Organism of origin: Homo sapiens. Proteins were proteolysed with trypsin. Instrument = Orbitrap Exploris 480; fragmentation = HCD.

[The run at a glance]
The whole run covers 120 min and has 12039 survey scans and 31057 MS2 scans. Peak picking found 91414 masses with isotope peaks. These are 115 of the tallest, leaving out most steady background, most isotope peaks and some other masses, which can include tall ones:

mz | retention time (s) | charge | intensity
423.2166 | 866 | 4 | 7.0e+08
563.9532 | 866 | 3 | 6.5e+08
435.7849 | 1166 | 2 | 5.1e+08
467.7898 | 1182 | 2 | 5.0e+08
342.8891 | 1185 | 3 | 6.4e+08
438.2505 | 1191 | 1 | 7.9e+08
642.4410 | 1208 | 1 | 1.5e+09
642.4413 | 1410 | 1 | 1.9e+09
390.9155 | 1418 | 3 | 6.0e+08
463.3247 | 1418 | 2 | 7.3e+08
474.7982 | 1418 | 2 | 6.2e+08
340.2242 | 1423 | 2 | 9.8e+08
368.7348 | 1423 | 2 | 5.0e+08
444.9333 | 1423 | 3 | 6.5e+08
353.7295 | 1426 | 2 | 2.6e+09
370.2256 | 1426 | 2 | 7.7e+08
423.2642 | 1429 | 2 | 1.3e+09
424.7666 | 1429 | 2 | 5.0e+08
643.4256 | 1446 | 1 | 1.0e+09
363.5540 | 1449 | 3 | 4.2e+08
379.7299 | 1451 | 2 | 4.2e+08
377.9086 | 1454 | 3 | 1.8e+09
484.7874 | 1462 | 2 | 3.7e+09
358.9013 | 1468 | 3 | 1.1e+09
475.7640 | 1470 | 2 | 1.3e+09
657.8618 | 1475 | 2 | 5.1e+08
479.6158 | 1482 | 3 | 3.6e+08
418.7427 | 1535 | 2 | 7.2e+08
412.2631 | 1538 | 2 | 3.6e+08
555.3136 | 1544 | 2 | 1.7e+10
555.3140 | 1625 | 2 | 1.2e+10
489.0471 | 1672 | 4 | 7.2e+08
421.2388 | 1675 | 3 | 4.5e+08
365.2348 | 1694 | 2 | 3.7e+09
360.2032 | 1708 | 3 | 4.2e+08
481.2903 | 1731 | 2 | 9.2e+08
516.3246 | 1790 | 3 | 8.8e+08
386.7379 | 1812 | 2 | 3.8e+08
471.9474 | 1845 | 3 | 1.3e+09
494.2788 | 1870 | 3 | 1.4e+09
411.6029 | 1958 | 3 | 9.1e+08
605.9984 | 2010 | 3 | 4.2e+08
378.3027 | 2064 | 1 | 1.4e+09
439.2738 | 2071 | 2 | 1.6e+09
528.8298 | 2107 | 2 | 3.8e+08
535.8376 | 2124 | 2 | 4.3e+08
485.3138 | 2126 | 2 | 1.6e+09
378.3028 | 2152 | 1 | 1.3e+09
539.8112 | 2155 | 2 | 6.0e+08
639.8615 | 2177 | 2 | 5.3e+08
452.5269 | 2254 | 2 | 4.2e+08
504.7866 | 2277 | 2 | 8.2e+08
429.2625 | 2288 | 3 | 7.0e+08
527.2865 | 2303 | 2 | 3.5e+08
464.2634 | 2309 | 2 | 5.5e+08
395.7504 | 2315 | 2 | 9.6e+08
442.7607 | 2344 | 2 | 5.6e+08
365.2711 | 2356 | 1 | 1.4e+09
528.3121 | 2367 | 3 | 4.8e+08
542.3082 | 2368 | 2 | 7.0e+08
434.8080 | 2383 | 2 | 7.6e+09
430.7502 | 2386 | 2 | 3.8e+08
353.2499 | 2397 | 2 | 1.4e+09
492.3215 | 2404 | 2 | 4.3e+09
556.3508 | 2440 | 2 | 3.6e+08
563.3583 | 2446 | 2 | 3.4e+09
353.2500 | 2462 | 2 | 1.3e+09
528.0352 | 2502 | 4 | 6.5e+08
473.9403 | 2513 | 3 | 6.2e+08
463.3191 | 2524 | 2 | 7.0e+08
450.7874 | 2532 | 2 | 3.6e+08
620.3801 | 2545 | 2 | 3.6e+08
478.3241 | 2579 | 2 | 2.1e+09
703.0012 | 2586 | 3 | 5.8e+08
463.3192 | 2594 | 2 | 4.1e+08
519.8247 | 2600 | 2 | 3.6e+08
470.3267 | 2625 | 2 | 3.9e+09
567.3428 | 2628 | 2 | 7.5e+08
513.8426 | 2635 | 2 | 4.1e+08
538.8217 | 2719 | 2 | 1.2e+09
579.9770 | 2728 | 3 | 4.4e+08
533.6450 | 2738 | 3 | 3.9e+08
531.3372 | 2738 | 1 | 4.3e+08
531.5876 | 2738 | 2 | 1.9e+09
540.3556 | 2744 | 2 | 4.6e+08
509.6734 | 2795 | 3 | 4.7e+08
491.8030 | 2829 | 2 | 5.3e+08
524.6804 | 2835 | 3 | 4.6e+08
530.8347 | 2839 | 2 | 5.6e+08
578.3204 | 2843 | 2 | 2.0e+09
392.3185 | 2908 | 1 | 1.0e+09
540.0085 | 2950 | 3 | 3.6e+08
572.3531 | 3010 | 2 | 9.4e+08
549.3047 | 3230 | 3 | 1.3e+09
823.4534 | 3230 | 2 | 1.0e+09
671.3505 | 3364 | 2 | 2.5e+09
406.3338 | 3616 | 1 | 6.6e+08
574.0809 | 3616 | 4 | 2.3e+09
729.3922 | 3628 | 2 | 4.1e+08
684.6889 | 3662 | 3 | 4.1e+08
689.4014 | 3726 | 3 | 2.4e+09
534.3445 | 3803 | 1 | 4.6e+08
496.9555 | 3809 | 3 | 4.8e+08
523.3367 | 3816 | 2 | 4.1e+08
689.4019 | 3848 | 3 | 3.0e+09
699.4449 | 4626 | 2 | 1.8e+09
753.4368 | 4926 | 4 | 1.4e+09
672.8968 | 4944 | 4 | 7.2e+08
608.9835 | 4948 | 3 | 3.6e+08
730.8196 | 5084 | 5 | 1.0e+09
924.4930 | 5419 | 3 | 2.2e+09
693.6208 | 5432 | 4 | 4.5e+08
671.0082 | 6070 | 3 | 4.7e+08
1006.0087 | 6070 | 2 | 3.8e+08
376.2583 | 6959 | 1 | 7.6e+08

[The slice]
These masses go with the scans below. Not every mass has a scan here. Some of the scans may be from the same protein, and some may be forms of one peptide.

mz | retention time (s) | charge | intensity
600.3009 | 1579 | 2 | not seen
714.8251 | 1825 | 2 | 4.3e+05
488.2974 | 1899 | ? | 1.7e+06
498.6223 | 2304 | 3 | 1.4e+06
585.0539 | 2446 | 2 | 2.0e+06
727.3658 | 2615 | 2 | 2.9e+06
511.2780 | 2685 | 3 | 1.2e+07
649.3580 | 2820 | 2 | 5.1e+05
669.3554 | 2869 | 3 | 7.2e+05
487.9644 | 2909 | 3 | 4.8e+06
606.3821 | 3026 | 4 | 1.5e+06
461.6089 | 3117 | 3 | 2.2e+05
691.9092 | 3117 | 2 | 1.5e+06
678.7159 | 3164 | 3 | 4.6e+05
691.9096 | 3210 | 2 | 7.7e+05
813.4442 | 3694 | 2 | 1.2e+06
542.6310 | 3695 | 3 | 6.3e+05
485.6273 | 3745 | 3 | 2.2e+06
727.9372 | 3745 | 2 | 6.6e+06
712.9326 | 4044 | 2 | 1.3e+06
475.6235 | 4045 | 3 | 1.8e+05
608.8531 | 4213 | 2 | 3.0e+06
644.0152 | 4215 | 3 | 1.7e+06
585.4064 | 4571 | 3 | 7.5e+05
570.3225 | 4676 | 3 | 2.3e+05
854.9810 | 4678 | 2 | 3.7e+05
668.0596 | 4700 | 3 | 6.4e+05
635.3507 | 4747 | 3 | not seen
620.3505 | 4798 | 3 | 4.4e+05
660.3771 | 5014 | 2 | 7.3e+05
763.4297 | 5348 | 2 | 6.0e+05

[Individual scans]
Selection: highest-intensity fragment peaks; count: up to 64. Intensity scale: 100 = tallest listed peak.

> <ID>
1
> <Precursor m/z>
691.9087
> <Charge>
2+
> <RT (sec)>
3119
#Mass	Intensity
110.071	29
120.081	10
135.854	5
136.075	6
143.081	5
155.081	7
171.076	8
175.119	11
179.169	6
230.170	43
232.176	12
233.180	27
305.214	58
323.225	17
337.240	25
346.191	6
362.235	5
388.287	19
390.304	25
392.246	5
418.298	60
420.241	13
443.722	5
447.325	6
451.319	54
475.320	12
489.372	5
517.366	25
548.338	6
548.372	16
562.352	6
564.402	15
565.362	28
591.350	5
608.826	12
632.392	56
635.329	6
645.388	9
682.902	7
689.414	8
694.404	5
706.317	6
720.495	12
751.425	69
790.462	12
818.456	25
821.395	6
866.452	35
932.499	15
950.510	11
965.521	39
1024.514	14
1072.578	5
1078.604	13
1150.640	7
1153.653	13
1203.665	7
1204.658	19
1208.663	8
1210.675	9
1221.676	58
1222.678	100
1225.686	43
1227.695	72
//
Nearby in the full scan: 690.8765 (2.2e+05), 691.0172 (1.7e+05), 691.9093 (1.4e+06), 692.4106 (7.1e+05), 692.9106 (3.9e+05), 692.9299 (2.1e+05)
Explained peaks: {"y1 +K[+304.2071]": 451.32, "y2 +N": 565.36, "y3 +E": 694.40, "y4 +G": 751.43, "y5 +D": 866.45, "y6 +V": 965.52, "b1 +[+304.2071]-L": 418.30, "b2 +V": 517.37, "b3 +D": 632.39, "b4 +G": 689.41, "b5 +E": 818.46, "b6 +N": 932.50, "y2-NH3": 548.34, "a1": 390.30, "a2": 489.37, "a5": 790.46, "p-H2O++": 682.90, "intact tag": 305.21}
Suggested sequence: [+304.2071]-LVDGENK[+304.2071]
Estimated confidence: 99%

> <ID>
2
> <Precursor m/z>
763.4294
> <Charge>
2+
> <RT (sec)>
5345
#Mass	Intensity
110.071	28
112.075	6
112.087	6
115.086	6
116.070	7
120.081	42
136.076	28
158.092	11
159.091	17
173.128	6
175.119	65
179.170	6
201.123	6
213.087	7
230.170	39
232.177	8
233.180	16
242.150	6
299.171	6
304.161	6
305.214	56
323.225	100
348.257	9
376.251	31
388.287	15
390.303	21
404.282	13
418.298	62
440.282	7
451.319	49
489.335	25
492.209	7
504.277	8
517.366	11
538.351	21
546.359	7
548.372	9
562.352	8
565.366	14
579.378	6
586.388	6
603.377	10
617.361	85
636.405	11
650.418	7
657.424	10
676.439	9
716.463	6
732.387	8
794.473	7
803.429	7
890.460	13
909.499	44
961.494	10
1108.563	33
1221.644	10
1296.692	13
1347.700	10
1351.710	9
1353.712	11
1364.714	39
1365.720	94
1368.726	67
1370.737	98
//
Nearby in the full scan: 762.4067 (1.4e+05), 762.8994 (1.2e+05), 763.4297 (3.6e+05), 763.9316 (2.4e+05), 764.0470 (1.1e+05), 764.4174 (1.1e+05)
Explained peaks: {"y1 +R": 175.12, "y2 +E": 304.16, "y4 +SL": 504.28, "y5 +I": 617.36, "y6 +D": 732.39, "y7 +A": 803.43, "y8 +S": 890.46, "y9 +A": 961.49, "y10 +F": 1108.56, "b1 +[+304.2071]-L": 418.30, "b2 +F": 565.37, "b3 +A": 636.41, "b5 +SA": 794.47, "b6 +D": 909.50, "y1-NH3": 158.09, "a1": 390.30, "imm. R-NH3": 112.09, "imm. F": 120.08, "intact tag": 305.21}
Suggested sequence: [+304.2071]-LFASADISLER
Estimated confidence: 99%

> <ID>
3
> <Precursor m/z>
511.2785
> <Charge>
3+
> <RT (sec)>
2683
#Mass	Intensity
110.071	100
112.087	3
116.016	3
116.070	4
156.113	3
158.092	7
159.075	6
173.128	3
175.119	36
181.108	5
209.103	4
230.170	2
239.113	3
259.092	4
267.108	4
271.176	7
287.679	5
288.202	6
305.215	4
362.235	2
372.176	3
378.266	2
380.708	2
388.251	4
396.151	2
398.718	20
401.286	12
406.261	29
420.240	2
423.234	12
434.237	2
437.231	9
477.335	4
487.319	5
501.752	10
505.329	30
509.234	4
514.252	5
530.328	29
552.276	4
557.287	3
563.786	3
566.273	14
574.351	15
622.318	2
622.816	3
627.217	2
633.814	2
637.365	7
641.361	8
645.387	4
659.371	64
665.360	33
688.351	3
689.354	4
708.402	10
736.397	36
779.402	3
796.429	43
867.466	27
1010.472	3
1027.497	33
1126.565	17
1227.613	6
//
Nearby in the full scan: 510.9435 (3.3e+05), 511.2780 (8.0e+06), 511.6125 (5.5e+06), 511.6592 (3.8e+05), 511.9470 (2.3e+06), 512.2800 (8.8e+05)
Explained peaks: {"y1 +R": 175.12, "y2 +L": 288.20, "y3 +L": 401.29, "y4 +E": 530.33, "y5 +E": 659.37, "y6 +H": 796.43, "y6++": 398.72, "y7 +A": 867.47, "y7++": 434.24, "y8 +C[+57.0215]": 1027.50, "y8++": 514.25, "y9 +V": 1126.57, "y9++": 563.79, "b1 +[+304.2071]-T": 406.26, "b2 +V": 505.33, "b3 +C[+57.0215]": 665.36, "b4 +A": 736.40, "b5++ +H": 437.23, "b6++ +E": 501.75, "b7++ +E": 566.27, "b8++ +L": 622.82, "y1-NH3": 158.09, "y2-NH3": 271.18, "y5-H2O": 641.36, "y6-NH3": 779.40, "y8-NH3": 1010.47, "b2-H2O": 487.32, "a1": 378.27, "a2": 477.34, "a3": 637.37, "a4": 708.40, "internal AH-CO": 181.11, "internal AH": 209.10, "internal HE-CO": 239.11, "internal EE": 259.09, "internal HE": 267.11, "internal EEL": 372.18, "internal HEE": 396.15, "internal HEEL": 509.23, "imm. H": 110.07, "imm. R-NH3": 112.09, "intact tag": 305.22}
Suggested sequence: [+304.2071]-TVC[+57.0215]AHEELLR
Estimated confidence: 99%

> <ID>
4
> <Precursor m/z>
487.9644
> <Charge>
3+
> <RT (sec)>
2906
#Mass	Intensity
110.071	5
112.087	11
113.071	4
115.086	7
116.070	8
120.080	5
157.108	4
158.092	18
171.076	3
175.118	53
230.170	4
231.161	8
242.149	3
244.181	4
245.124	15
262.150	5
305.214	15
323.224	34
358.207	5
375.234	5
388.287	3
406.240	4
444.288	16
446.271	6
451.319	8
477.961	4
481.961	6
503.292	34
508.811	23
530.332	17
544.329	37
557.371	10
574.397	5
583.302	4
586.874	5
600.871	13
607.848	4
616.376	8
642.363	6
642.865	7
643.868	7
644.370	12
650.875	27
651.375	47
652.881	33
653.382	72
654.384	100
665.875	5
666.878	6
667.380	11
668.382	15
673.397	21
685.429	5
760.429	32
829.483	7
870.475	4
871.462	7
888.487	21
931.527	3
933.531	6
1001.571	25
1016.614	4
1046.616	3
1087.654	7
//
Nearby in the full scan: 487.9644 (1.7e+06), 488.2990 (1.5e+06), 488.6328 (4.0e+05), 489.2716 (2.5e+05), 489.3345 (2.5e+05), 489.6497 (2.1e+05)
Explained peaks: {"y1 +R": 175.12, "y2 +S": 262.15, "y3 +L": 375.23, "y4 +A": 446.27, "y5 +G": 503.29, "y6 +L": 616.38, "y7 +G": 673.40, "y8 +S": 760.43, "y9 +Q": 888.49, "y10 +I": 1001.57, "b1++ +[+304.2071]-R": 231.16, "b2 +I": 574.40, "b7": 1016.61, "b7++": 508.81, "b8 +A": 1087.65, "b8++": 544.33, "b9++ +L": 600.87, "y1-H2O": 157.11, "y1-NH3": 158.09, "y2-NH3": 245.12, "y3-NH3": 358.21, "y9-H2O": 870.48, "y9-NH3": 871.46, "b2-NH3": 557.37, "b3-NH3": 685.43, "b5-NH3": 829.48, "p-H2O+++": 481.96, "internal IQ": 242.15, "imm. R-NH3": 112.09, "intact tag": 305.21}
Suggested sequence: [+304.2071]-RIQSGLGALSR
Estimated confidence: 99%

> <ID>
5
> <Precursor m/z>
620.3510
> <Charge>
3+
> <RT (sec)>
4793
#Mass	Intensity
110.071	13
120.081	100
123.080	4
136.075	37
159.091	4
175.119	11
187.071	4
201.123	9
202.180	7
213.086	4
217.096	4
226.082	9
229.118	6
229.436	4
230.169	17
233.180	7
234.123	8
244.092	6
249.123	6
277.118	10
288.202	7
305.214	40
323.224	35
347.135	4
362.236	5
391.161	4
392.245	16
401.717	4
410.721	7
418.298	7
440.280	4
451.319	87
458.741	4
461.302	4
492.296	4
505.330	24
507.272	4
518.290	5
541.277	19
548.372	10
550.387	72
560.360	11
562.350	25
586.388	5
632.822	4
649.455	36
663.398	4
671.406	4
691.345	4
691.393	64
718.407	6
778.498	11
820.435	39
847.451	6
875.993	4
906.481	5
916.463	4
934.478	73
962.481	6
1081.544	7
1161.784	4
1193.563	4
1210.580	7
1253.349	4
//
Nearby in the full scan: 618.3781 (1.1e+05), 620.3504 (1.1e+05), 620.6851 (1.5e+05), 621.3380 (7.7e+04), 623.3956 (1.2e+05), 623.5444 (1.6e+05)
Explained peaks: {"y1 +K[+304.2071]": 451.32, "y2 +V": 550.39, "y3 +V": 649.46, "y4 +E": 778.50, "b1 +[+304.2071]-S": 392.25, "b2 +L": 505.33, "b3 +G": 562.35, "b4 +E": 691.39, "b5 +E": 820.44, "b6 +N": 934.48, "b7 +F": 1081.54, "b8 +E": 1210.58, "b6-H2O": 916.46, "b8-NH3": 1193.56, "a4": 663.40, "a6": 906.48, "internal GE": 187.07, "internal EV-CO": 201.12, "internal EN-H2O": 226.08, "internal EV": 229.12, "internal EN": 244.09, "internal FE-CO": 249.12, "internal FE": 277.12, "internal ENF": 391.16, "imm. F": 120.08, "intact tag": 305.21}
Suggested sequence: [+304.2071]-SLGEENFEVVK[+304.2071]
Estimated confidence: 99%

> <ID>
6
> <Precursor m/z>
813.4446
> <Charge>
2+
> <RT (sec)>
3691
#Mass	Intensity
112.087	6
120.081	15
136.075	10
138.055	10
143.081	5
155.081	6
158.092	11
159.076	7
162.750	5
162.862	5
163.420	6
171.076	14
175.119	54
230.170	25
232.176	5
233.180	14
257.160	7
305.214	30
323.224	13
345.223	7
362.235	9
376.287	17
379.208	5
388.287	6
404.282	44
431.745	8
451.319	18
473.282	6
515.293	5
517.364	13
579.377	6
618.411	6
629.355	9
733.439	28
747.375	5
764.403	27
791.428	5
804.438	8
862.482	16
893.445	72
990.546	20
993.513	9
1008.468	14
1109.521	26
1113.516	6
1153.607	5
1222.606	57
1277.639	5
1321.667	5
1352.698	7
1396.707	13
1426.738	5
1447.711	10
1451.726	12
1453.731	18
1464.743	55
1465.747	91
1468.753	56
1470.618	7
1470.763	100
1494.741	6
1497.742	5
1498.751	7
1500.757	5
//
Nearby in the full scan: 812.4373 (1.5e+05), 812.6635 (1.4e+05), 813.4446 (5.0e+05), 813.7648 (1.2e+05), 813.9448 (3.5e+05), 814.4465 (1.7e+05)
Explained peaks: {"y1 +R": 175.12, "y3 +AV": 345.22, "y4 +Q": 473.28, "y6 +QY": 764.40, "y7 +E": 893.45, "y8 +D": 1008.47, "y9 +T": 1109.52, "y10 +L": 1222.61, "b1 +[+304.2071]-V": 404.28, "b2 +L": 517.36, "b3 +T": 618.41, "b4 +D": 733.44, "b5 +E": 862.48, "b6 +Q": 990.55, "b7 +Y": 1153.61, "b9 +QA": 1352.70, "y1-NH3": 158.09, "y2-NH3": 257.16, "y6-NH3": 747.38, "a1": 376.29, "p-H2O++": 804.44, "imm. R-NH3": 112.09, "imm. Y": 136.08, "intact tag": 305.21}
Suggested sequence: [+304.2071]-VLTDEQYQAVR
Estimated confidence: 99%

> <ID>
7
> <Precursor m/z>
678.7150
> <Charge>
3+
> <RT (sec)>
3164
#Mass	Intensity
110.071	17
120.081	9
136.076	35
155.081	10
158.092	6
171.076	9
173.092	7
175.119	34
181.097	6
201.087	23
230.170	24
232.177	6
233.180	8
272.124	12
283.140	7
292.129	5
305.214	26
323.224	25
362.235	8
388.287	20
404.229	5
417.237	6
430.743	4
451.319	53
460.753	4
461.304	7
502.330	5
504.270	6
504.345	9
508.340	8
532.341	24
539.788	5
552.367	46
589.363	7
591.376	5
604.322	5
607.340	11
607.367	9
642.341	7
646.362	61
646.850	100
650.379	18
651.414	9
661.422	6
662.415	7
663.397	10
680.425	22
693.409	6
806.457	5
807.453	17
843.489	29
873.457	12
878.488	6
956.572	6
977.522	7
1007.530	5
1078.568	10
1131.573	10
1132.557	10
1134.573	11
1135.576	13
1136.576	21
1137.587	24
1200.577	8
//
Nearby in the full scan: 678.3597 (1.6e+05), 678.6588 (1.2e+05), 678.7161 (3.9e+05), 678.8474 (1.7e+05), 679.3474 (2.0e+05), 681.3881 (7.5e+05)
Explained peaks: {"y1 +K[+304.2071]": 451.32, "y2 +T": 552.37, "y3 +Q": 680.43, "y4 +Y": 843.49, "y5 +L": 956.57, "b3 +SSK[+304.2071]": 607.37, "b5 +AE": 807.45, "b5++": 404.23, "b6 +A": 878.49, "b7 +E": 1007.53, "b7++": 504.27, "b8 +A": 1078.57, "b8++": 539.79, "y3-H2O": 662.42, "y3-NH3": 663.40, "b3-H2O": 589.36, "b6-H2O++": 430.74, "internal AEA": 272.12, "internal SK[+304.2071]A": 591.38, "imm. Y": 136.08, "intact tag": 305.21}
Suggested sequence: SSK[+304.2071]AEAEALYQTK[+304.2071]
Estimated confidence: 99%

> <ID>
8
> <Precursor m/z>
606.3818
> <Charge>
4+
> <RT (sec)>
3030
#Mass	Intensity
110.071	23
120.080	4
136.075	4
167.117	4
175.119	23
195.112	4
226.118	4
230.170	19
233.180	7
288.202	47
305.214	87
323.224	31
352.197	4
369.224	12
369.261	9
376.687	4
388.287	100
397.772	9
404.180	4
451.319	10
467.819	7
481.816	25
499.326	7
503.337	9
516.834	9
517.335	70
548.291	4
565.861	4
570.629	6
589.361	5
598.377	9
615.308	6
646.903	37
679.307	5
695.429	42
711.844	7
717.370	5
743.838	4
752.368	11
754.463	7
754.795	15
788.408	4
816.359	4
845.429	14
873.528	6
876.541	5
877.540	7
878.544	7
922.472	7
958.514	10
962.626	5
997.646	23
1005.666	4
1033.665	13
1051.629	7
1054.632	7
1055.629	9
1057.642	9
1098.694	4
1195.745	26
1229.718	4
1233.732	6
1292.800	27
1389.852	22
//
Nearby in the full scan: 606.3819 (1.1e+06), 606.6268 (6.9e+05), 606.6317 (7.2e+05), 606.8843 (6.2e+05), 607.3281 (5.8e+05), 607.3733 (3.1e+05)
Explained peaks: {"y1 +R": 175.12, "y3 +PP": 369.22, "y6 +PVK[+304.2071]": 997.65, "y6++": 499.33, "y7 +T": 1098.69, "y8 +P": 1195.75, "y8++": 598.38, "y9 +P": 1292.80, "y9++": 646.90, "y10 +P": 1389.85, "y10++": 695.43, "b1++ +[+304.2071]-K[+304.2071]": 369.26, "b2++ +G": 397.77, "b4 +PA": 962.63, "b4++": 481.82, "b5 +A": 1033.67, "b5++": 517.34, "b6++ +P": 565.86, "y3-NH3": 352.20, "a5": 1005.67, "internal PP-CO": 167.12, "internal PP": 195.11, "internal GPA": 226.12, "intact tag": 305.21}
Suggested sequence: [+304.2071]-K[+304.2071]GPAAPPPTPVK[+304.2071]PPR
Estimated confidence: 99%

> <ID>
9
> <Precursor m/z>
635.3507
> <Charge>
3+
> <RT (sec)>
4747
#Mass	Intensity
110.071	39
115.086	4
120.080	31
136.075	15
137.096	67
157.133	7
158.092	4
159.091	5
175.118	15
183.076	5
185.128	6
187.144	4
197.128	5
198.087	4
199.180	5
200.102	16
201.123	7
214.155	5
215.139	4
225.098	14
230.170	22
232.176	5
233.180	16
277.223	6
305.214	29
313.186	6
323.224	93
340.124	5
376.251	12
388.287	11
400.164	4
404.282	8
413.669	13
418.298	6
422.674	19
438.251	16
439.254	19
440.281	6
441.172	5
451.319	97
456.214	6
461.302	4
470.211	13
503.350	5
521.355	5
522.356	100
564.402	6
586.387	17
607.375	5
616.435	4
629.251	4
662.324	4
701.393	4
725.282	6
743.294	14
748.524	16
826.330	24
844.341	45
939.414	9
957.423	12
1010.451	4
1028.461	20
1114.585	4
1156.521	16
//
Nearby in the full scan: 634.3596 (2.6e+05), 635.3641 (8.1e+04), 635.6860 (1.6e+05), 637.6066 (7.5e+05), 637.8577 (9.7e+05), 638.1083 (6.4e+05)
Explained peaks: {"y1 +K[+304.2071]": 451.32, "y2 +A": 522.36, "y4 +LL": 748.52, "b2 +SH": 225.10, "b3 +D": 340.12, "b4 +T": 441.17, "b6 +TS": 629.25, "b7 +N": 743.29, "b8 +T": 844.34, "b8++": 422.67, "b9 +L": 957.42, "b10 +A": 1028.46, "b11 +Q": 1156.52, "b7-H2O": 725.28, "b8-H2O": 826.33, "b8-H2O++": 413.67, "b9-H2O": 939.41, "b9-H2O++": 470.21, "b10-H2O": 1010.45, "internal LA-CO": 157.13, "internal LA": 185.13, "internal TL-CO": 187.14, "internal TL-H2O": 197.13, "internal AQ": 200.10, "internal TL": 215.14, "internal LAQ": 313.19, "imm. H": 110.07, "intact tag": 305.21}
Suggested sequence: SHDTTSNTLAQLLAK[+304.2071]
Estimated confidence: 99%

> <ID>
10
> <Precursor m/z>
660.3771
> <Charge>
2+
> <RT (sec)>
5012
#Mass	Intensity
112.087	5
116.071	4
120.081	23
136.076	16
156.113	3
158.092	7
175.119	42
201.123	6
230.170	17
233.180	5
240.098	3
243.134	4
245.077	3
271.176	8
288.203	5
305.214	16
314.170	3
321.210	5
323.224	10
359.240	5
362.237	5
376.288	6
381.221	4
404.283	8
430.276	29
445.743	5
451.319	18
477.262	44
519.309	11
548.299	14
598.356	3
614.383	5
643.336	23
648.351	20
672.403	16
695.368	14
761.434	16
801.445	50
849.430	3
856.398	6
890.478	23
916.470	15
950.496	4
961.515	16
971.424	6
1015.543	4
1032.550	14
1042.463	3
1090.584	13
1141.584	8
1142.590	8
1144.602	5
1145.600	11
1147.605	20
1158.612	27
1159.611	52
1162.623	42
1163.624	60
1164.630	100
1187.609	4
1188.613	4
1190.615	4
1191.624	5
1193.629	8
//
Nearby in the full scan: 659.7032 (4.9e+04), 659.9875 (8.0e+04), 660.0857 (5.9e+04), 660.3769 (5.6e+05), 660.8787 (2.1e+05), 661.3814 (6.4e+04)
Explained peaks: {"y1 +R": 175.12, "y2 +L": 288.20, "y3 +A": 359.24, "y4 +A": 430.28, "y6 +LE": 672.40, "y7 +E": 801.45, "y8 +D": 916.47, "b1 +[+304.2071]-V": 404.28, "b2 +D": 519.31, "b3 +E": 648.35, "b4 +L": 761.43, "b5 +E": 890.48, "b6 +A": 961.52, "b7 +A": 1032.55, "y1-NH3": 158.09, "y2-NH3": 271.18, "a1": 376.29, "internal LEA": 314.17, "imm. R-NH3": 112.09, "intact tag": 305.21}
Suggested sequence: [+304.2071]-VDELEAALR
Estimated confidence: 99%

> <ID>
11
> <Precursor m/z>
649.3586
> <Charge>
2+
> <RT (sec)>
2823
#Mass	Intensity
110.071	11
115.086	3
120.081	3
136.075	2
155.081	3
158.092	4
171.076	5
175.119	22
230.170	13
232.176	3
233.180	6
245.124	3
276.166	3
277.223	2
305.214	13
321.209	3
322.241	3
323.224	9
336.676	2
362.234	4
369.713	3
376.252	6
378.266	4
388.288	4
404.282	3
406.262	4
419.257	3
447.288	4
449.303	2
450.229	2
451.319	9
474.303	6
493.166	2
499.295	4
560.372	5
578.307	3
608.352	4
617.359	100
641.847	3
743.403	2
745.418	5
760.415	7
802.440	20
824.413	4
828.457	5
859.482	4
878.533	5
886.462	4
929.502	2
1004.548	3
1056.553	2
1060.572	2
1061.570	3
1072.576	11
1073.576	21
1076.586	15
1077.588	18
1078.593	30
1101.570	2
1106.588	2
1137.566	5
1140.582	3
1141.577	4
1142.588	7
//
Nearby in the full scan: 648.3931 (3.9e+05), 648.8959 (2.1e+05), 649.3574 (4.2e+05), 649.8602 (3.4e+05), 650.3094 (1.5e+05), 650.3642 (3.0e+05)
Explained peaks: {"y1 +R": 175.12, "y4 +VLS": 474.30, "y7 +AAE": 745.42, "b1 +[+304.2071]-T": 406.26, "b5": 824.41, "y1-NH3": 158.09, "y2-NH3": 245.12, "y8-CH4SO": 828.46, "b5-CH4SO": 760.42, "b6-CH4SO": 859.48, "a1": 378.27, "p-CH4SO++": 617.36, "intact tag": 305.21}
Suggested sequence: [+304.2071]-TM[+15.9949]AAEVLSR
Estimated confidence: 90%

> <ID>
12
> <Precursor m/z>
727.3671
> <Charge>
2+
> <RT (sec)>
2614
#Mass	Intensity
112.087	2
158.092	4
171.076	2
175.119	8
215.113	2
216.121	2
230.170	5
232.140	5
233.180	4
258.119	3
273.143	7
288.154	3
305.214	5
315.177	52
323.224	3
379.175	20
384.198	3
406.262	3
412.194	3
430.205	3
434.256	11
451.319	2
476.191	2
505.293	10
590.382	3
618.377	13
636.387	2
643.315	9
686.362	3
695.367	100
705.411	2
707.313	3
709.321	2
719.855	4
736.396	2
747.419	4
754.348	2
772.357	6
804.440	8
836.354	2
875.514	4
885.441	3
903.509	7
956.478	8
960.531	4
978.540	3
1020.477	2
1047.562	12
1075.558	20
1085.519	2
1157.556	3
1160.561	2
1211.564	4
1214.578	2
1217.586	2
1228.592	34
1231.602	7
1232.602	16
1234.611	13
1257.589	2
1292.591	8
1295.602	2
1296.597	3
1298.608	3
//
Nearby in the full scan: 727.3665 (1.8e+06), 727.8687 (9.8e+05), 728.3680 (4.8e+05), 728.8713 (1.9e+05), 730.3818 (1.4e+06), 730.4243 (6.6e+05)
Explained peaks: {"y1 +R": 175.12, "y2 +G": 232.14, "y3 +M[+15.9949]": 379.18, "y7": 707.31, "y8 +Q[+0.9840]": 836.35, "y10 +AL": 1020.48, "b1 +[+304.2071]-E": 434.26, "b2 +A": 505.29, "b3 +L": 618.38, "b4 +Q[+0.9840]": 747.42, "b5 +G": 804.44, "b6 +V": 903.51, "b7 +G": 960.53, "b8 +D": 1075.56, "y1-NH3": 158.09, "y2-NH3": 215.11, "y3-CH4SO": 315.18, "y4-CH4SO": 430.21, "y4-H2O": 476.19, "y7-CH4SO": 643.32, "y8-CH4SO": 772.36, "y9-CH4SO": 885.44, "y10-CH4SO": 956.48, "a1": 406.26, "a3": 590.38, "a6": 875.51, "a8": 1047.56, "p-CH4SO++": 695.37, "imm. R-NH3": 112.09, "intact tag": 305.21}
Suggested sequence: [+304.2071]-EALQ[+0.9840]GVGDM[+15.9949]GR
Estimated confidence: 99%

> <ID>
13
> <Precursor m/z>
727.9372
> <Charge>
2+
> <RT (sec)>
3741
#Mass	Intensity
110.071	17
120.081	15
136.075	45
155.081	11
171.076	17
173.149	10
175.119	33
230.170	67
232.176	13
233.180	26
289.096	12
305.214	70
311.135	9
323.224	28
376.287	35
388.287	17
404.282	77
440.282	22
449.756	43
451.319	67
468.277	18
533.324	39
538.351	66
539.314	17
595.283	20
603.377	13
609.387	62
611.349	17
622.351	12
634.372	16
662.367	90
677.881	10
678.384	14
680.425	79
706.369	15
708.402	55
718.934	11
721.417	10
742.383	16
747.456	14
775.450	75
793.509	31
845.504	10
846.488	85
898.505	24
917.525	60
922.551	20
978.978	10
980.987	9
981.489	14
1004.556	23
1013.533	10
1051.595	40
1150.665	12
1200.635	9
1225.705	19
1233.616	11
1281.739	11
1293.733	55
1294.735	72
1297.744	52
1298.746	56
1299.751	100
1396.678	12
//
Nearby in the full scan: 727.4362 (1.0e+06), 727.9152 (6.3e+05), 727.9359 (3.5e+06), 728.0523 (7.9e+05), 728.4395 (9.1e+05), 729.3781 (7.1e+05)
Explained peaks: {"y1 +K[+304.2071]": 451.32, "y2 +S": 538.35, "y3 +A": 609.39, "y4 +A": 680.43, "y5 +I": 793.51, "y6 +E": 922.55, "y7 +E": 1051.60, "b1 +[+304.2071]-V": 404.28, "b2 +E": 533.32, "b3 +E": 662.37, "b4 +I": 775.45, "b5 +A": 846.49, "b6 +A": 917.53, "b7 +S": 1004.56, "a1": 376.29, "a3": 634.37, "a4": 747.46, "p-H2O++": 718.93, "intact tag": 305.21}
Suggested sequence: [+304.2071]-VEEIAASK[+304.2071]
Estimated confidence: 99%

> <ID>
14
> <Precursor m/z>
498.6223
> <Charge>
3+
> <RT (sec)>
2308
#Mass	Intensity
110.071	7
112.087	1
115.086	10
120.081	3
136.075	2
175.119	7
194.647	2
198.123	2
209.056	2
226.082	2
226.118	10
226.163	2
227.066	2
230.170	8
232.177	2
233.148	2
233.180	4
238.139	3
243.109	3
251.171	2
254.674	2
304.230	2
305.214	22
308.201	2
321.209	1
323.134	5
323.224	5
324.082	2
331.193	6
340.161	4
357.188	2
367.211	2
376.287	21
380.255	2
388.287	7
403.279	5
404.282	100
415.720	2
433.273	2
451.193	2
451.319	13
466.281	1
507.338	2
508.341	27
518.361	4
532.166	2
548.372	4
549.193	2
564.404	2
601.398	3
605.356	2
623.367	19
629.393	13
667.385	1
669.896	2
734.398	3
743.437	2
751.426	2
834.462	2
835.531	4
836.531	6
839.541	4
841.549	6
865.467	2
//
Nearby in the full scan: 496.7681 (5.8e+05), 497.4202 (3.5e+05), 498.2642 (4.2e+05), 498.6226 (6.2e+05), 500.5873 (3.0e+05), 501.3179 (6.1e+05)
Explained peaks: {"y1 +K[+304.2071]": 451.32, "y1++": 226.16, "y2 +G": 508.34, "y2++": 254.67, "y3 +N[+0.9840]": 623.37, "y4 +Q": 751.43, "y5 +N": 865.47, "b1 +[+304.2071]-V": 404.28, "b3 +PQ": 629.39, "b4 +N": 743.44, "y3-H2O": 605.36, "y4-NH3": 734.40, "a1": 376.29, "a3": 601.40, "internal PQ-CO": 198.12, "internal PQ": 226.12, "internal QN": 243.11, "internal PQN": 340.16, "intact tag": 305.21}
Suggested sequence: [+304.2071]-VPQNQN[+0.9840]GK[+304.2071]
Estimated confidence: 99%

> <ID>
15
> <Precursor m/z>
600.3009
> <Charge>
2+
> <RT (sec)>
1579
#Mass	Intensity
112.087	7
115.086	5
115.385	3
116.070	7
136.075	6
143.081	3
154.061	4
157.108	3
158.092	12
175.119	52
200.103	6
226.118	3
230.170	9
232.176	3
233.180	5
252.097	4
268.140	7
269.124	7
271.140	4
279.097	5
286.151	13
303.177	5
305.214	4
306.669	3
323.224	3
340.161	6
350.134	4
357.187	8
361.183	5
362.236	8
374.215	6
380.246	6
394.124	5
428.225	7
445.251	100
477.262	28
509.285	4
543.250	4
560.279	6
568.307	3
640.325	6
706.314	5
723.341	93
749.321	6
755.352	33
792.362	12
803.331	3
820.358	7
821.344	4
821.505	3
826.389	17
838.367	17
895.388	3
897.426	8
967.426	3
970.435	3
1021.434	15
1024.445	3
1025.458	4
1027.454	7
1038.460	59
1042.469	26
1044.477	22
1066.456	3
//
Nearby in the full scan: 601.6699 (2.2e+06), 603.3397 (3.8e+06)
Explained peaks: {"y1 +R": 175.12, "y2 +Q": 303.18, "y3 +A": 374.22, "y4 +A": 445.25, "y5 +D": 560.28, "y6 +Y": 723.34, "y7 +N[+0.9840]": 838.37, "b1 +[+304.2071]-G": 362.24, "b2 +N[+0.9840]": 477.26, "b3 +Y": 640.33, "b4 +D": 755.35, "b5 +A": 826.39, "b6 +A": 897.43, "y1-H2O": 157.11, "y1-NH3": 158.09, "y2-NH3": 286.15, "y3-NH3": 357.19, "y4-NH3": 428.23, "y5-NH3": 543.25, "y6-NH3": 706.31, "y7-H2O": 820.36, "y7-NH3": 821.34, "internal AA-CO": 115.09, "internal AA": 143.08, "internal AQ": 200.10, "internal AAQ": 271.14, "internal N[+0.9840]Y": 279.10, "internal YDA": 350.13, "internal N[+0.9840]YD": 394.12, "imm. R-NH3": 112.09, "imm. Y": 136.08, "intact tag": 305.21}
Suggested sequence: [+304.2071]-GN[+0.9840]YDAAQR
Estimated confidence: 99%

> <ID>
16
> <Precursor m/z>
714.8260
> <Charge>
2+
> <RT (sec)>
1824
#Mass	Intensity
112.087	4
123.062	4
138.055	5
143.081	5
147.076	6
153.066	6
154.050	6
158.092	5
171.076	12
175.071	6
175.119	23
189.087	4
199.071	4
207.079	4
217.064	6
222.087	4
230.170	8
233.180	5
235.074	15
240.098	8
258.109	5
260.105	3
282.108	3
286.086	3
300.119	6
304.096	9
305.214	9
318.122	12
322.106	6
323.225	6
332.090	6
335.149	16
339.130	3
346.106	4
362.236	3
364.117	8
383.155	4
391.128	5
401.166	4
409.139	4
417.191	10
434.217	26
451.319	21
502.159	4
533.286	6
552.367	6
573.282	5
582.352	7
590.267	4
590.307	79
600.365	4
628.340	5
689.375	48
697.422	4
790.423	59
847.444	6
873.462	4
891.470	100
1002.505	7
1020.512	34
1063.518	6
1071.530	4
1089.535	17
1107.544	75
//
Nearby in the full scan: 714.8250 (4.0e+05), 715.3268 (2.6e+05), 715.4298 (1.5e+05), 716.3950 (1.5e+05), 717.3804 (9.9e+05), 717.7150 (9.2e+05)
Explained peaks: {"y1 +R": 175.12, "y2 +C[+57.0215]": 335.15, "y3 +V": 434.22, "y4 +V": 533.29, "y5 +G": 590.31, "y6 +V": 689.38, "y7 +T": 790.42, "y8 +T": 891.47, "y9 +E": 1020.51, "y10 +S": 1107.54, "b2 +SS": 175.07, "b3 +M[+15.9949]": 322.11, "b4 +S": 409.14, "y1-NH3": 158.09, "y2-NH3": 318.12, "y3-NH3": 417.19, "y5-NH3": 573.28, "y8-H2O": 873.46, "y9-H2O": 1002.51, "y10-H2O": 1089.54, "b3-CH4SO": 258.11, "b3-H2O": 304.10, "b4-H2O": 391.13, "a2": 147.08, "internal SM[+15.9949]-CO": 207.08, "internal SM[+15.9949]-H2O": 217.06, "internal SM[+15.9949]": 235.07, "internal VC[+57.0215]": 260.11, "internal M[+15.9949]SE-H2O": 346.11, "internal M[+15.9949]SE": 364.12, "imm. R-NH3": 112.09}
Suggested sequence: SSM[+15.9949]SETTVGVVC[+57.0215]R
Estimated confidence: 99%

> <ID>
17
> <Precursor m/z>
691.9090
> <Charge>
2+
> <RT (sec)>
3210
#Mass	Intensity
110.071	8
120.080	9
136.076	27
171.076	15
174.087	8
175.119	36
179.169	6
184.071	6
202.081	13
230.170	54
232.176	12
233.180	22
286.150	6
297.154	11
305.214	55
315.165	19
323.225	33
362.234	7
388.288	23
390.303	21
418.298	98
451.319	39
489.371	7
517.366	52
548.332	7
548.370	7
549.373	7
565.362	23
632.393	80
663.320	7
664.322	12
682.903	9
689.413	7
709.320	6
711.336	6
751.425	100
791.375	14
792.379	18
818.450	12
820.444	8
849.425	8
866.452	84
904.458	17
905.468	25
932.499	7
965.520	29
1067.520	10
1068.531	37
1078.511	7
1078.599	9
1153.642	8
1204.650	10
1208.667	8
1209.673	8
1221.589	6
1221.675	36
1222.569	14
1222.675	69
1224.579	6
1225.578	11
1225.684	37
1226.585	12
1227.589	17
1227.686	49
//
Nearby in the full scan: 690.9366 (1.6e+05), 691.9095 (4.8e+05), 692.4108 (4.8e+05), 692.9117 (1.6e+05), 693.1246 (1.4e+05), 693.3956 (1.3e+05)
The same precursor as scan 1, but 2 min later. Recurring here: that scan's b4, b5, b6, y1, y2, y4, y5 and y6.
Explained peaks: {"y1 +K[+304.2071]": 451.32, "y2 +N": 565.36, "y4 +GE": 751.43, "y5 +D": 866.45, "y6 +V": 965.52, "b1 +[+304.2071]-L": 418.30, "b2 +V": 517.37, "b3 +D": 632.39, "b4 +G": 689.41, "b5 +E": 818.45, "b6 +N": 932.50, "y2-NH3": 548.33, "y5-NH3": 849.43, "a1": 390.30, "a2": 489.37, "p-H2O++": 682.90, "intact tag": 305.21}
Suggested sequence: [+304.2071]-LVDGENK[+304.2071]
Estimated confidence: 99%

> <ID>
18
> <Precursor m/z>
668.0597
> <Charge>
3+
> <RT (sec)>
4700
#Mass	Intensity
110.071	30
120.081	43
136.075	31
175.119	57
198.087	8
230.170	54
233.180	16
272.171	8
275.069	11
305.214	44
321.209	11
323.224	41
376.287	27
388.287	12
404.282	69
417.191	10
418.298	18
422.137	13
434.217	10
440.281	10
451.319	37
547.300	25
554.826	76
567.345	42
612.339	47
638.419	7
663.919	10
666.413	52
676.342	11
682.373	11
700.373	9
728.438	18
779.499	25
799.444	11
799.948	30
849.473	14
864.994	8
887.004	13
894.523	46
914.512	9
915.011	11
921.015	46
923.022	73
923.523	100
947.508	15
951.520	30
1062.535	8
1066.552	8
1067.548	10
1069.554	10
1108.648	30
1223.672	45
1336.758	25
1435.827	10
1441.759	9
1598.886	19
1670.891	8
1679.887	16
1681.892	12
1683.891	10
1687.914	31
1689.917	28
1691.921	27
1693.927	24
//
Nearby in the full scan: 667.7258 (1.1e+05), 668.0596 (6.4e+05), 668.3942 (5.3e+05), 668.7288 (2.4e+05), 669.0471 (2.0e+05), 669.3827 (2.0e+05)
Explained peaks: {"y1 +R": 175.12, "y3 +C[+57.0215]V": 434.22, "y4 +I": 547.30, "y5 +E": 676.34, "y6 +K[+304.2071]": 1108.65, "y6++": 554.83, "y7 +N[+0.9840]": 1223.67, "y7++": 612.34, "y8 +I": 1336.76, "y9 +V": 1435.83, "y10 +Y": 1598.89, "y10++": 799.95, "b1 +[+304.2071]-V": 404.28, "b2 +Y": 567.35, "b3 +V": 666.41, "b4 +I": 779.50, "b5 +N[+0.9840]": 894.52, "b6++ +K[+304.2071]": 663.92, "b7++ +E": 728.44, "b9++ +IC[+57.0215]": 864.99, "y3-NH3": 417.19, "a1": 376.29, "a3": 638.42, "imm. Y": 136.08, "intact tag": 305.21}
Suggested sequence: [+304.2071]-VYVIN[+0.9840]K[+304.2071]EIC[+57.0215]VR
Estimated confidence: 99%

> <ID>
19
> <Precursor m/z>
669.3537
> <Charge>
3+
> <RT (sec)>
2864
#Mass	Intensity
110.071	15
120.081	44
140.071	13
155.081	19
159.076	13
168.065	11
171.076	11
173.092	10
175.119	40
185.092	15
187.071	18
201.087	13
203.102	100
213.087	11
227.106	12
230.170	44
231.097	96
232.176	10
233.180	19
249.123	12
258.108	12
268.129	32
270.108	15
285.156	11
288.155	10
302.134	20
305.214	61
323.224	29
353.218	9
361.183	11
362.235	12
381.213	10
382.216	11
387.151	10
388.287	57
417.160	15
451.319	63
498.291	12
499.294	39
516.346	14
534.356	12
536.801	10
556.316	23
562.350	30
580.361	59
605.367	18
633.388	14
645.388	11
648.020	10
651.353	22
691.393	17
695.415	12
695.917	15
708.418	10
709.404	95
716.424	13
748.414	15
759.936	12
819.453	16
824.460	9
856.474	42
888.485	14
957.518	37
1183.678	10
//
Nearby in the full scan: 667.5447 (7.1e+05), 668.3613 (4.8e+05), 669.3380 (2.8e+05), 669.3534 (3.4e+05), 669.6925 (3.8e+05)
Explained peaks: {"y1 +K[+304.2071]": 451.32, "y2 +E": 580.36, "y3 +E": 709.40, "y4 +F": 856.47, "y5 +T": 957.52, "y6++ +K[+304.2071]": 695.42, "y7++ +E": 759.94, "y10++ +ADA": 888.49, "b2 +TE": 231.10, "b3 +A": 302.13, "b4 +D": 417.16, "y2-H2O": 562.35, "y3-H2O": 691.39, "b2-H2O": 213.09, "a2": 203.10, "internal AD-CO": 159.08, "internal EA-CO": 173.09, "internal AD": 187.07, "internal EA": 201.09, "internal TF": 249.12, "internal ADA": 258.11, "internal EADA": 387.15, "internal K[+304.2071]T-H2O": 516.35, "internal K[+304.2071]T": 534.36, "internal AEK[+304.2071]": 633.39, "internal DAEK[+304.2071]": 748.41, "imm. F": 120.08, "intact tag": 305.21, "y6++ iso1": 695.92}
Suggested sequence: TEADAEK[+304.2071]TFEEK[+304.2071]
Estimated confidence: 99%

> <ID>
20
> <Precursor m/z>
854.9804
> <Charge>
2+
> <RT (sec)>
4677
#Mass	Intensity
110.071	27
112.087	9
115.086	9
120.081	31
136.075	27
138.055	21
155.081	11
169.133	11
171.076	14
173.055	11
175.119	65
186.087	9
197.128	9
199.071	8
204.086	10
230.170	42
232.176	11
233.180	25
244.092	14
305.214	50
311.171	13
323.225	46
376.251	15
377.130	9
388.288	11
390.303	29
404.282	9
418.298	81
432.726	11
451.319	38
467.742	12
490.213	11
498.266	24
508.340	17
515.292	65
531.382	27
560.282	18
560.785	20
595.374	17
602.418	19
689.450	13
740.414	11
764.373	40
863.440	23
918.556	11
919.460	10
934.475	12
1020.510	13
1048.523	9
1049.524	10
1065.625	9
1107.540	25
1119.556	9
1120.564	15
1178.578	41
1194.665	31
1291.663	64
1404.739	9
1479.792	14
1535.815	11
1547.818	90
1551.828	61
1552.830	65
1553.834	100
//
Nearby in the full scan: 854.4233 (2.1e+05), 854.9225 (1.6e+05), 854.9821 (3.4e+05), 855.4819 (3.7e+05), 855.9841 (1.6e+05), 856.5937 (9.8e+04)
Explained peaks: {"y1 +R": 175.12, "y5": 515.29, "y8 +QFE": 919.46, "y9 +T": 1020.51, "y10 +S": 1107.54, "y11 +A": 1178.58, "y12 +L": 1291.66, "b1 +[+304.2071]-I": 418.30, "b2 +L": 531.38, "b3 +A": 602.42, "b4 +S": 689.45, "b6 +TQ": 918.56, "b7 +F": 1065.63, "b8 +E": 1194.67, "y5-NH3": 498.27, "a1": 390.30, "imm. R-NH3": 112.09, "imm. F": 120.08, "intact tag": 305.21}
Suggested sequence: [+304.2071]-ILASTQFEPTAAR
Estimated confidence: 99%

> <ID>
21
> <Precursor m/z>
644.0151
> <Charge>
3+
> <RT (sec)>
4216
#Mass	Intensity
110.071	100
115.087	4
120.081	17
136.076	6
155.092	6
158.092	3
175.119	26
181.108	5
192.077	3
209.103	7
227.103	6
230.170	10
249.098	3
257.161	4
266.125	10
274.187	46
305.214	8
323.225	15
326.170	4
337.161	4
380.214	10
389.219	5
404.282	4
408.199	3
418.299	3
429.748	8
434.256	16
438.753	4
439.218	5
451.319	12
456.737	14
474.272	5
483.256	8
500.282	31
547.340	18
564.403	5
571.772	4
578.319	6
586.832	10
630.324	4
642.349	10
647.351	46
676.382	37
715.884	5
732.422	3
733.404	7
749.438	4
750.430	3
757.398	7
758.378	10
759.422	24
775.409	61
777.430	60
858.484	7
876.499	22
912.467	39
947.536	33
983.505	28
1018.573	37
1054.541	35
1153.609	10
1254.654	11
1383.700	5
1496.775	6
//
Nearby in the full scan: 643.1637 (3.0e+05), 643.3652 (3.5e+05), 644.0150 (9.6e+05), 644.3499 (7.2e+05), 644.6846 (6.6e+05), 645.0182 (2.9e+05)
Explained peaks: {"y1 +R": 175.12, "y2 +V": 274.19, "y4 +PE": 500.28, "y5 +F": 647.35, "y6 +Q": 775.41, "y7 +H": 912.47, "y7++": 456.74, "y8 +A": 983.51, "y9 +A": 1054.54, "y10 +V": 1153.61, "y11 +T": 1254.65, "y12 +E": 1383.70, "y13 +L": 1496.78, "b1 +[+304.2071]-E": 434.26, "b2 +L": 547.34, "b3 +E": 676.38, "b4 +T": 777.43, "b5 +V": 876.50, "b6 +A": 947.54, "b7 +A": 1018.57, "b8++ +H": 578.32, "b9++ +Q": 642.35, "b10++ +F": 715.88, "y1-NH3": 158.09, "y2-NH3": 257.16, "y4-NH3": 483.26, "y5-NH3": 630.32, "y6-H2O": 757.40, "y6-NH3": 758.38, "b4-H2O": 759.42, "b5-H2O": 858.48, "a4": 749.44, "internal AH-CO": 181.11, "internal AH": 209.10, "internal PE": 227.10, "internal HQ": 266.13, "internal PEV": 326.17, "internal AHQ": 337.16, "internal AAHQ": 408.20, "imm. H": 110.07, "imm. F": 120.08, "intact tag": 305.21}
Suggested sequence: [+304.2071]-ELETVAAHQFPEVR
Estimated confidence: 99%

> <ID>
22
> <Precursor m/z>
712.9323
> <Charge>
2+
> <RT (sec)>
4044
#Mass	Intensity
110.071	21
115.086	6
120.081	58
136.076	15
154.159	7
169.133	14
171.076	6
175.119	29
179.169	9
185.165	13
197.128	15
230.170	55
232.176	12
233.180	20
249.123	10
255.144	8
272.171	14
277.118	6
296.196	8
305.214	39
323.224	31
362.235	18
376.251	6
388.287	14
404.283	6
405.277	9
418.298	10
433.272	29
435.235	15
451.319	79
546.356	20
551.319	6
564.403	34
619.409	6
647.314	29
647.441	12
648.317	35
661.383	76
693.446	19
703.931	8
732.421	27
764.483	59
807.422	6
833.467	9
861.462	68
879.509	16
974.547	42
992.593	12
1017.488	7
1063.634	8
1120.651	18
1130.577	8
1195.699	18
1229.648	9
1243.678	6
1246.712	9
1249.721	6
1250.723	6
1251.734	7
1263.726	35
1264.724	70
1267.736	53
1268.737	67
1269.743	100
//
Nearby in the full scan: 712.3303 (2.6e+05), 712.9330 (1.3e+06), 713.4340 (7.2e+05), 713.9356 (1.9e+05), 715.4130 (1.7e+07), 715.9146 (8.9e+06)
Explained peaks: {"y1 +K[+304.2071]": 451.32, "y2 +L": 564.40, "y3 +E": 693.45, "y4 +A": 764.48, "y5 +D": 879.51, "y6 +L": 992.59, "y7 +A": 1063.63, "b1 +[+304.2071]-G": 362.24, "b2 +A": 433.27, "b3 +L": 546.36, "b4 +D": 661.38, "b5 +A": 732.42, "b6 +E": 861.46, "b7 +L": 974.55, "a2": 405.28, "a6": 833.47, "p-H2O++": 703.93, "intact tag": 305.21}
Suggested sequence: [+304.2071]-GALDAELK[+304.2071]
Estimated confidence: 99%

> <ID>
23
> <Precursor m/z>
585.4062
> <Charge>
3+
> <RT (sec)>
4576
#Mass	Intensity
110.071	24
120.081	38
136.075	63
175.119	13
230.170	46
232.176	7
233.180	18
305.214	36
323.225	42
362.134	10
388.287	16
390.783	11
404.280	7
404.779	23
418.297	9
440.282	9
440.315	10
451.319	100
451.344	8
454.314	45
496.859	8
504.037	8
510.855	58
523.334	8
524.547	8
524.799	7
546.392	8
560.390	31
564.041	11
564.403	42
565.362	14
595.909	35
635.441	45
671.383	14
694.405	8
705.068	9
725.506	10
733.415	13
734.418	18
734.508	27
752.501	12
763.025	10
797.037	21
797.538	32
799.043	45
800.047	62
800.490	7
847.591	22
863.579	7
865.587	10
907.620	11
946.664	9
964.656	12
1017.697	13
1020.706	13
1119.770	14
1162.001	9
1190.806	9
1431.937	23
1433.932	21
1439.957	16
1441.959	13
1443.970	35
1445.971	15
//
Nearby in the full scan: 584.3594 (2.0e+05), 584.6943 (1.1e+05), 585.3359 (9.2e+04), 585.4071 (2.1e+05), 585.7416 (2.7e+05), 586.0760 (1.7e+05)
Explained peaks: {"y1 +K[+304.2071]": 451.32, "y2 +L": 564.40, "y3 +A": 635.44, "y4 +V": 734.51, "y5 +L": 847.59, "y6 +V": 946.66, "y7 +A": 1017.70, "b2++ +[+304.2071]-K[+304.2071]A": 404.78, "b3 +V": 907.62, "b3++": 454.31, "b4 +L": 1020.71, "b4++": 510.86, "b5 +V": 1119.77, "b5++": 560.39, "b6 +A": 1190.81, "b6++": 595.91, "y2-H2O": 546.39, "intact tag": 305.21}
Suggested sequence: [+304.2071]-K[+304.2071]AVLVALK[+304.2071]
Estimated confidence: 99%

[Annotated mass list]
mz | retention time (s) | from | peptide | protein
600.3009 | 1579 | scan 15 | [+304.2071]-GN[+0.9840]YDAAQR | SAA4
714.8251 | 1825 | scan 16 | SSM[+15.9949]SETTVGVVC[+57.0215]R | CD163
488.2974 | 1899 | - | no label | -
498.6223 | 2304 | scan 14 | [+304.2071]-VPQNQN[+0.9840]GK[+304.2071] | NCL
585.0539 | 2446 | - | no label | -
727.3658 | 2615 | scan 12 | [+304.2071]-EALQ[+0.9840]GVGDM[+15.9949]GR | SAA4
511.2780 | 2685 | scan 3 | [+304.2071]-TVC[+57.0215]AHEELLR | MFAP2
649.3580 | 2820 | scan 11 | [+304.2071]-TM[+15.9949]AAEVLSR | NCLN
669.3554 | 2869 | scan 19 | TEADAEK[+304.2071]TFEEK[+304.2071] | NCL
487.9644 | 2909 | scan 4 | [+304.2071]-RIQSGLGALSR | CAVIN3
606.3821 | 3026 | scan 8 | [+304.2071]-K[+304.2071]GPAAPPPTPVK[+304.2071]PPR | CAVIN3
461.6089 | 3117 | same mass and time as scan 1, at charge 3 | [+304.2071]-LVDGENK[+304.2071] | CD163
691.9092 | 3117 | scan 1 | [+304.2071]-LVDGENK[+304.2071] | CD163
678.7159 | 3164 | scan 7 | SSK[+304.2071]AEAEALYQTK[+304.2071] | KRT78 (or a close relative), a contaminant
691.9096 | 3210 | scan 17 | [+304.2071]-LVDGENK[+304.2071] | CD163
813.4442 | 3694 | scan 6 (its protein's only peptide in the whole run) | [+304.2071]-VLTDEQYQAVR | PYCARD (rests on one peptide)
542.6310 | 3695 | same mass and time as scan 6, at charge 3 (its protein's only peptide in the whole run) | [+304.2071]-VLTDEQYQAVR | PYCARD (rests on one peptide)
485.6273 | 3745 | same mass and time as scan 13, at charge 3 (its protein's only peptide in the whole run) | [+304.2071]-VEEIAASK[+304.2071] | RPL18A (rests on one peptide)
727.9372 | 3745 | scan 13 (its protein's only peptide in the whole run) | [+304.2071]-VEEIAASK[+304.2071] | RPL18A (rests on one peptide)
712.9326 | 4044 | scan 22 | [+304.2071]-GALDAELK[+304.2071] | KRT78 (or a close relative), a contaminant
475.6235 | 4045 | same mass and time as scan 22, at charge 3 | [+304.2071]-GALDAELK[+304.2071] | KRT78 (or a close relative), a contaminant
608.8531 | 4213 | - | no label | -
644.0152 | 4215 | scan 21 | [+304.2071]-ELETVAAHQFPEVR | NCLN
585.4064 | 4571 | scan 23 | [+304.2071]-K[+304.2071]AVLVALK[+304.2071] | VARS1
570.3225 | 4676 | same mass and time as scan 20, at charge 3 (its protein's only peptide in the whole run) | [+304.2071]-ILASTQFEPTAAR | ERAP1 (rests on one peptide)
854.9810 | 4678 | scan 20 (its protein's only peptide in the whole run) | [+304.2071]-ILASTQFEPTAAR | ERAP1 (rests on one peptide)
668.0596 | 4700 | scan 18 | [+304.2071]-VYVIN[+0.9840]K[+304.2071]EIC[+57.0215]VR | MFAP2
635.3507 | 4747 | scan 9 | SHDTTSNTLAQLLAK[+304.2071] | CAVIN3
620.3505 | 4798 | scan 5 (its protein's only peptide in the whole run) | [+304.2071]-SLGEENFEVVK[+304.2071] | MATN2 (rests on one peptide)
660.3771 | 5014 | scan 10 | [+304.2071]-VDELEAALR | KRT78 (or a close relative), a contaminant
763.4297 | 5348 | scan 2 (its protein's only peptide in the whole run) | [+304.2071]-LFASADISLER | GSDME (rests on one peptide)

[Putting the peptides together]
- Scans 1, 16 and 17: 2 peptides of Scavenger receptor cysteine-rich type 1 protein M130 (CD163, Q86VB7). These scans cover residues 53-59 and 853-865 of its 1156 residues.
- Scans 3 and 18: 2 peptides of Microfibrillar-associated protein 2 (MFAP2, P55001). These scans cover residues 129-149 of its 183 residues.
- Scans 4, 8 and 9: 3 peptides of Caveolae-associated protein 3 (CAVIN3, Q969G5). These scans cover residues 59-84 and 197-211 of its 261 residues.
- Scans 7, 10 and 22: 3 peptides of Keratin, type II cytoskeletal 78 (KRT78, Q8N1N4), a common contaminant. These scans cover residues 181-188, 295-307 and 375-383 of its 520 residues.
- Scans 11 and 21: 2 peptides of BOS complex subunit NCLN (NCLN, Q969V3). These scans cover residues 74-82 and 340-353 of its 563 residues.
- Scans 12 and 15: 2 peptides of Serum amyloid A-4 protein (SAA4, P35542). These scans cover residues 27-37 and 58-65 of its 130 residues.
- Scans 14 and 19: 2 peptides of Nucleolin (NCL, P19338). These scans cover residues 438-449 and 514-521 of its 710 residues.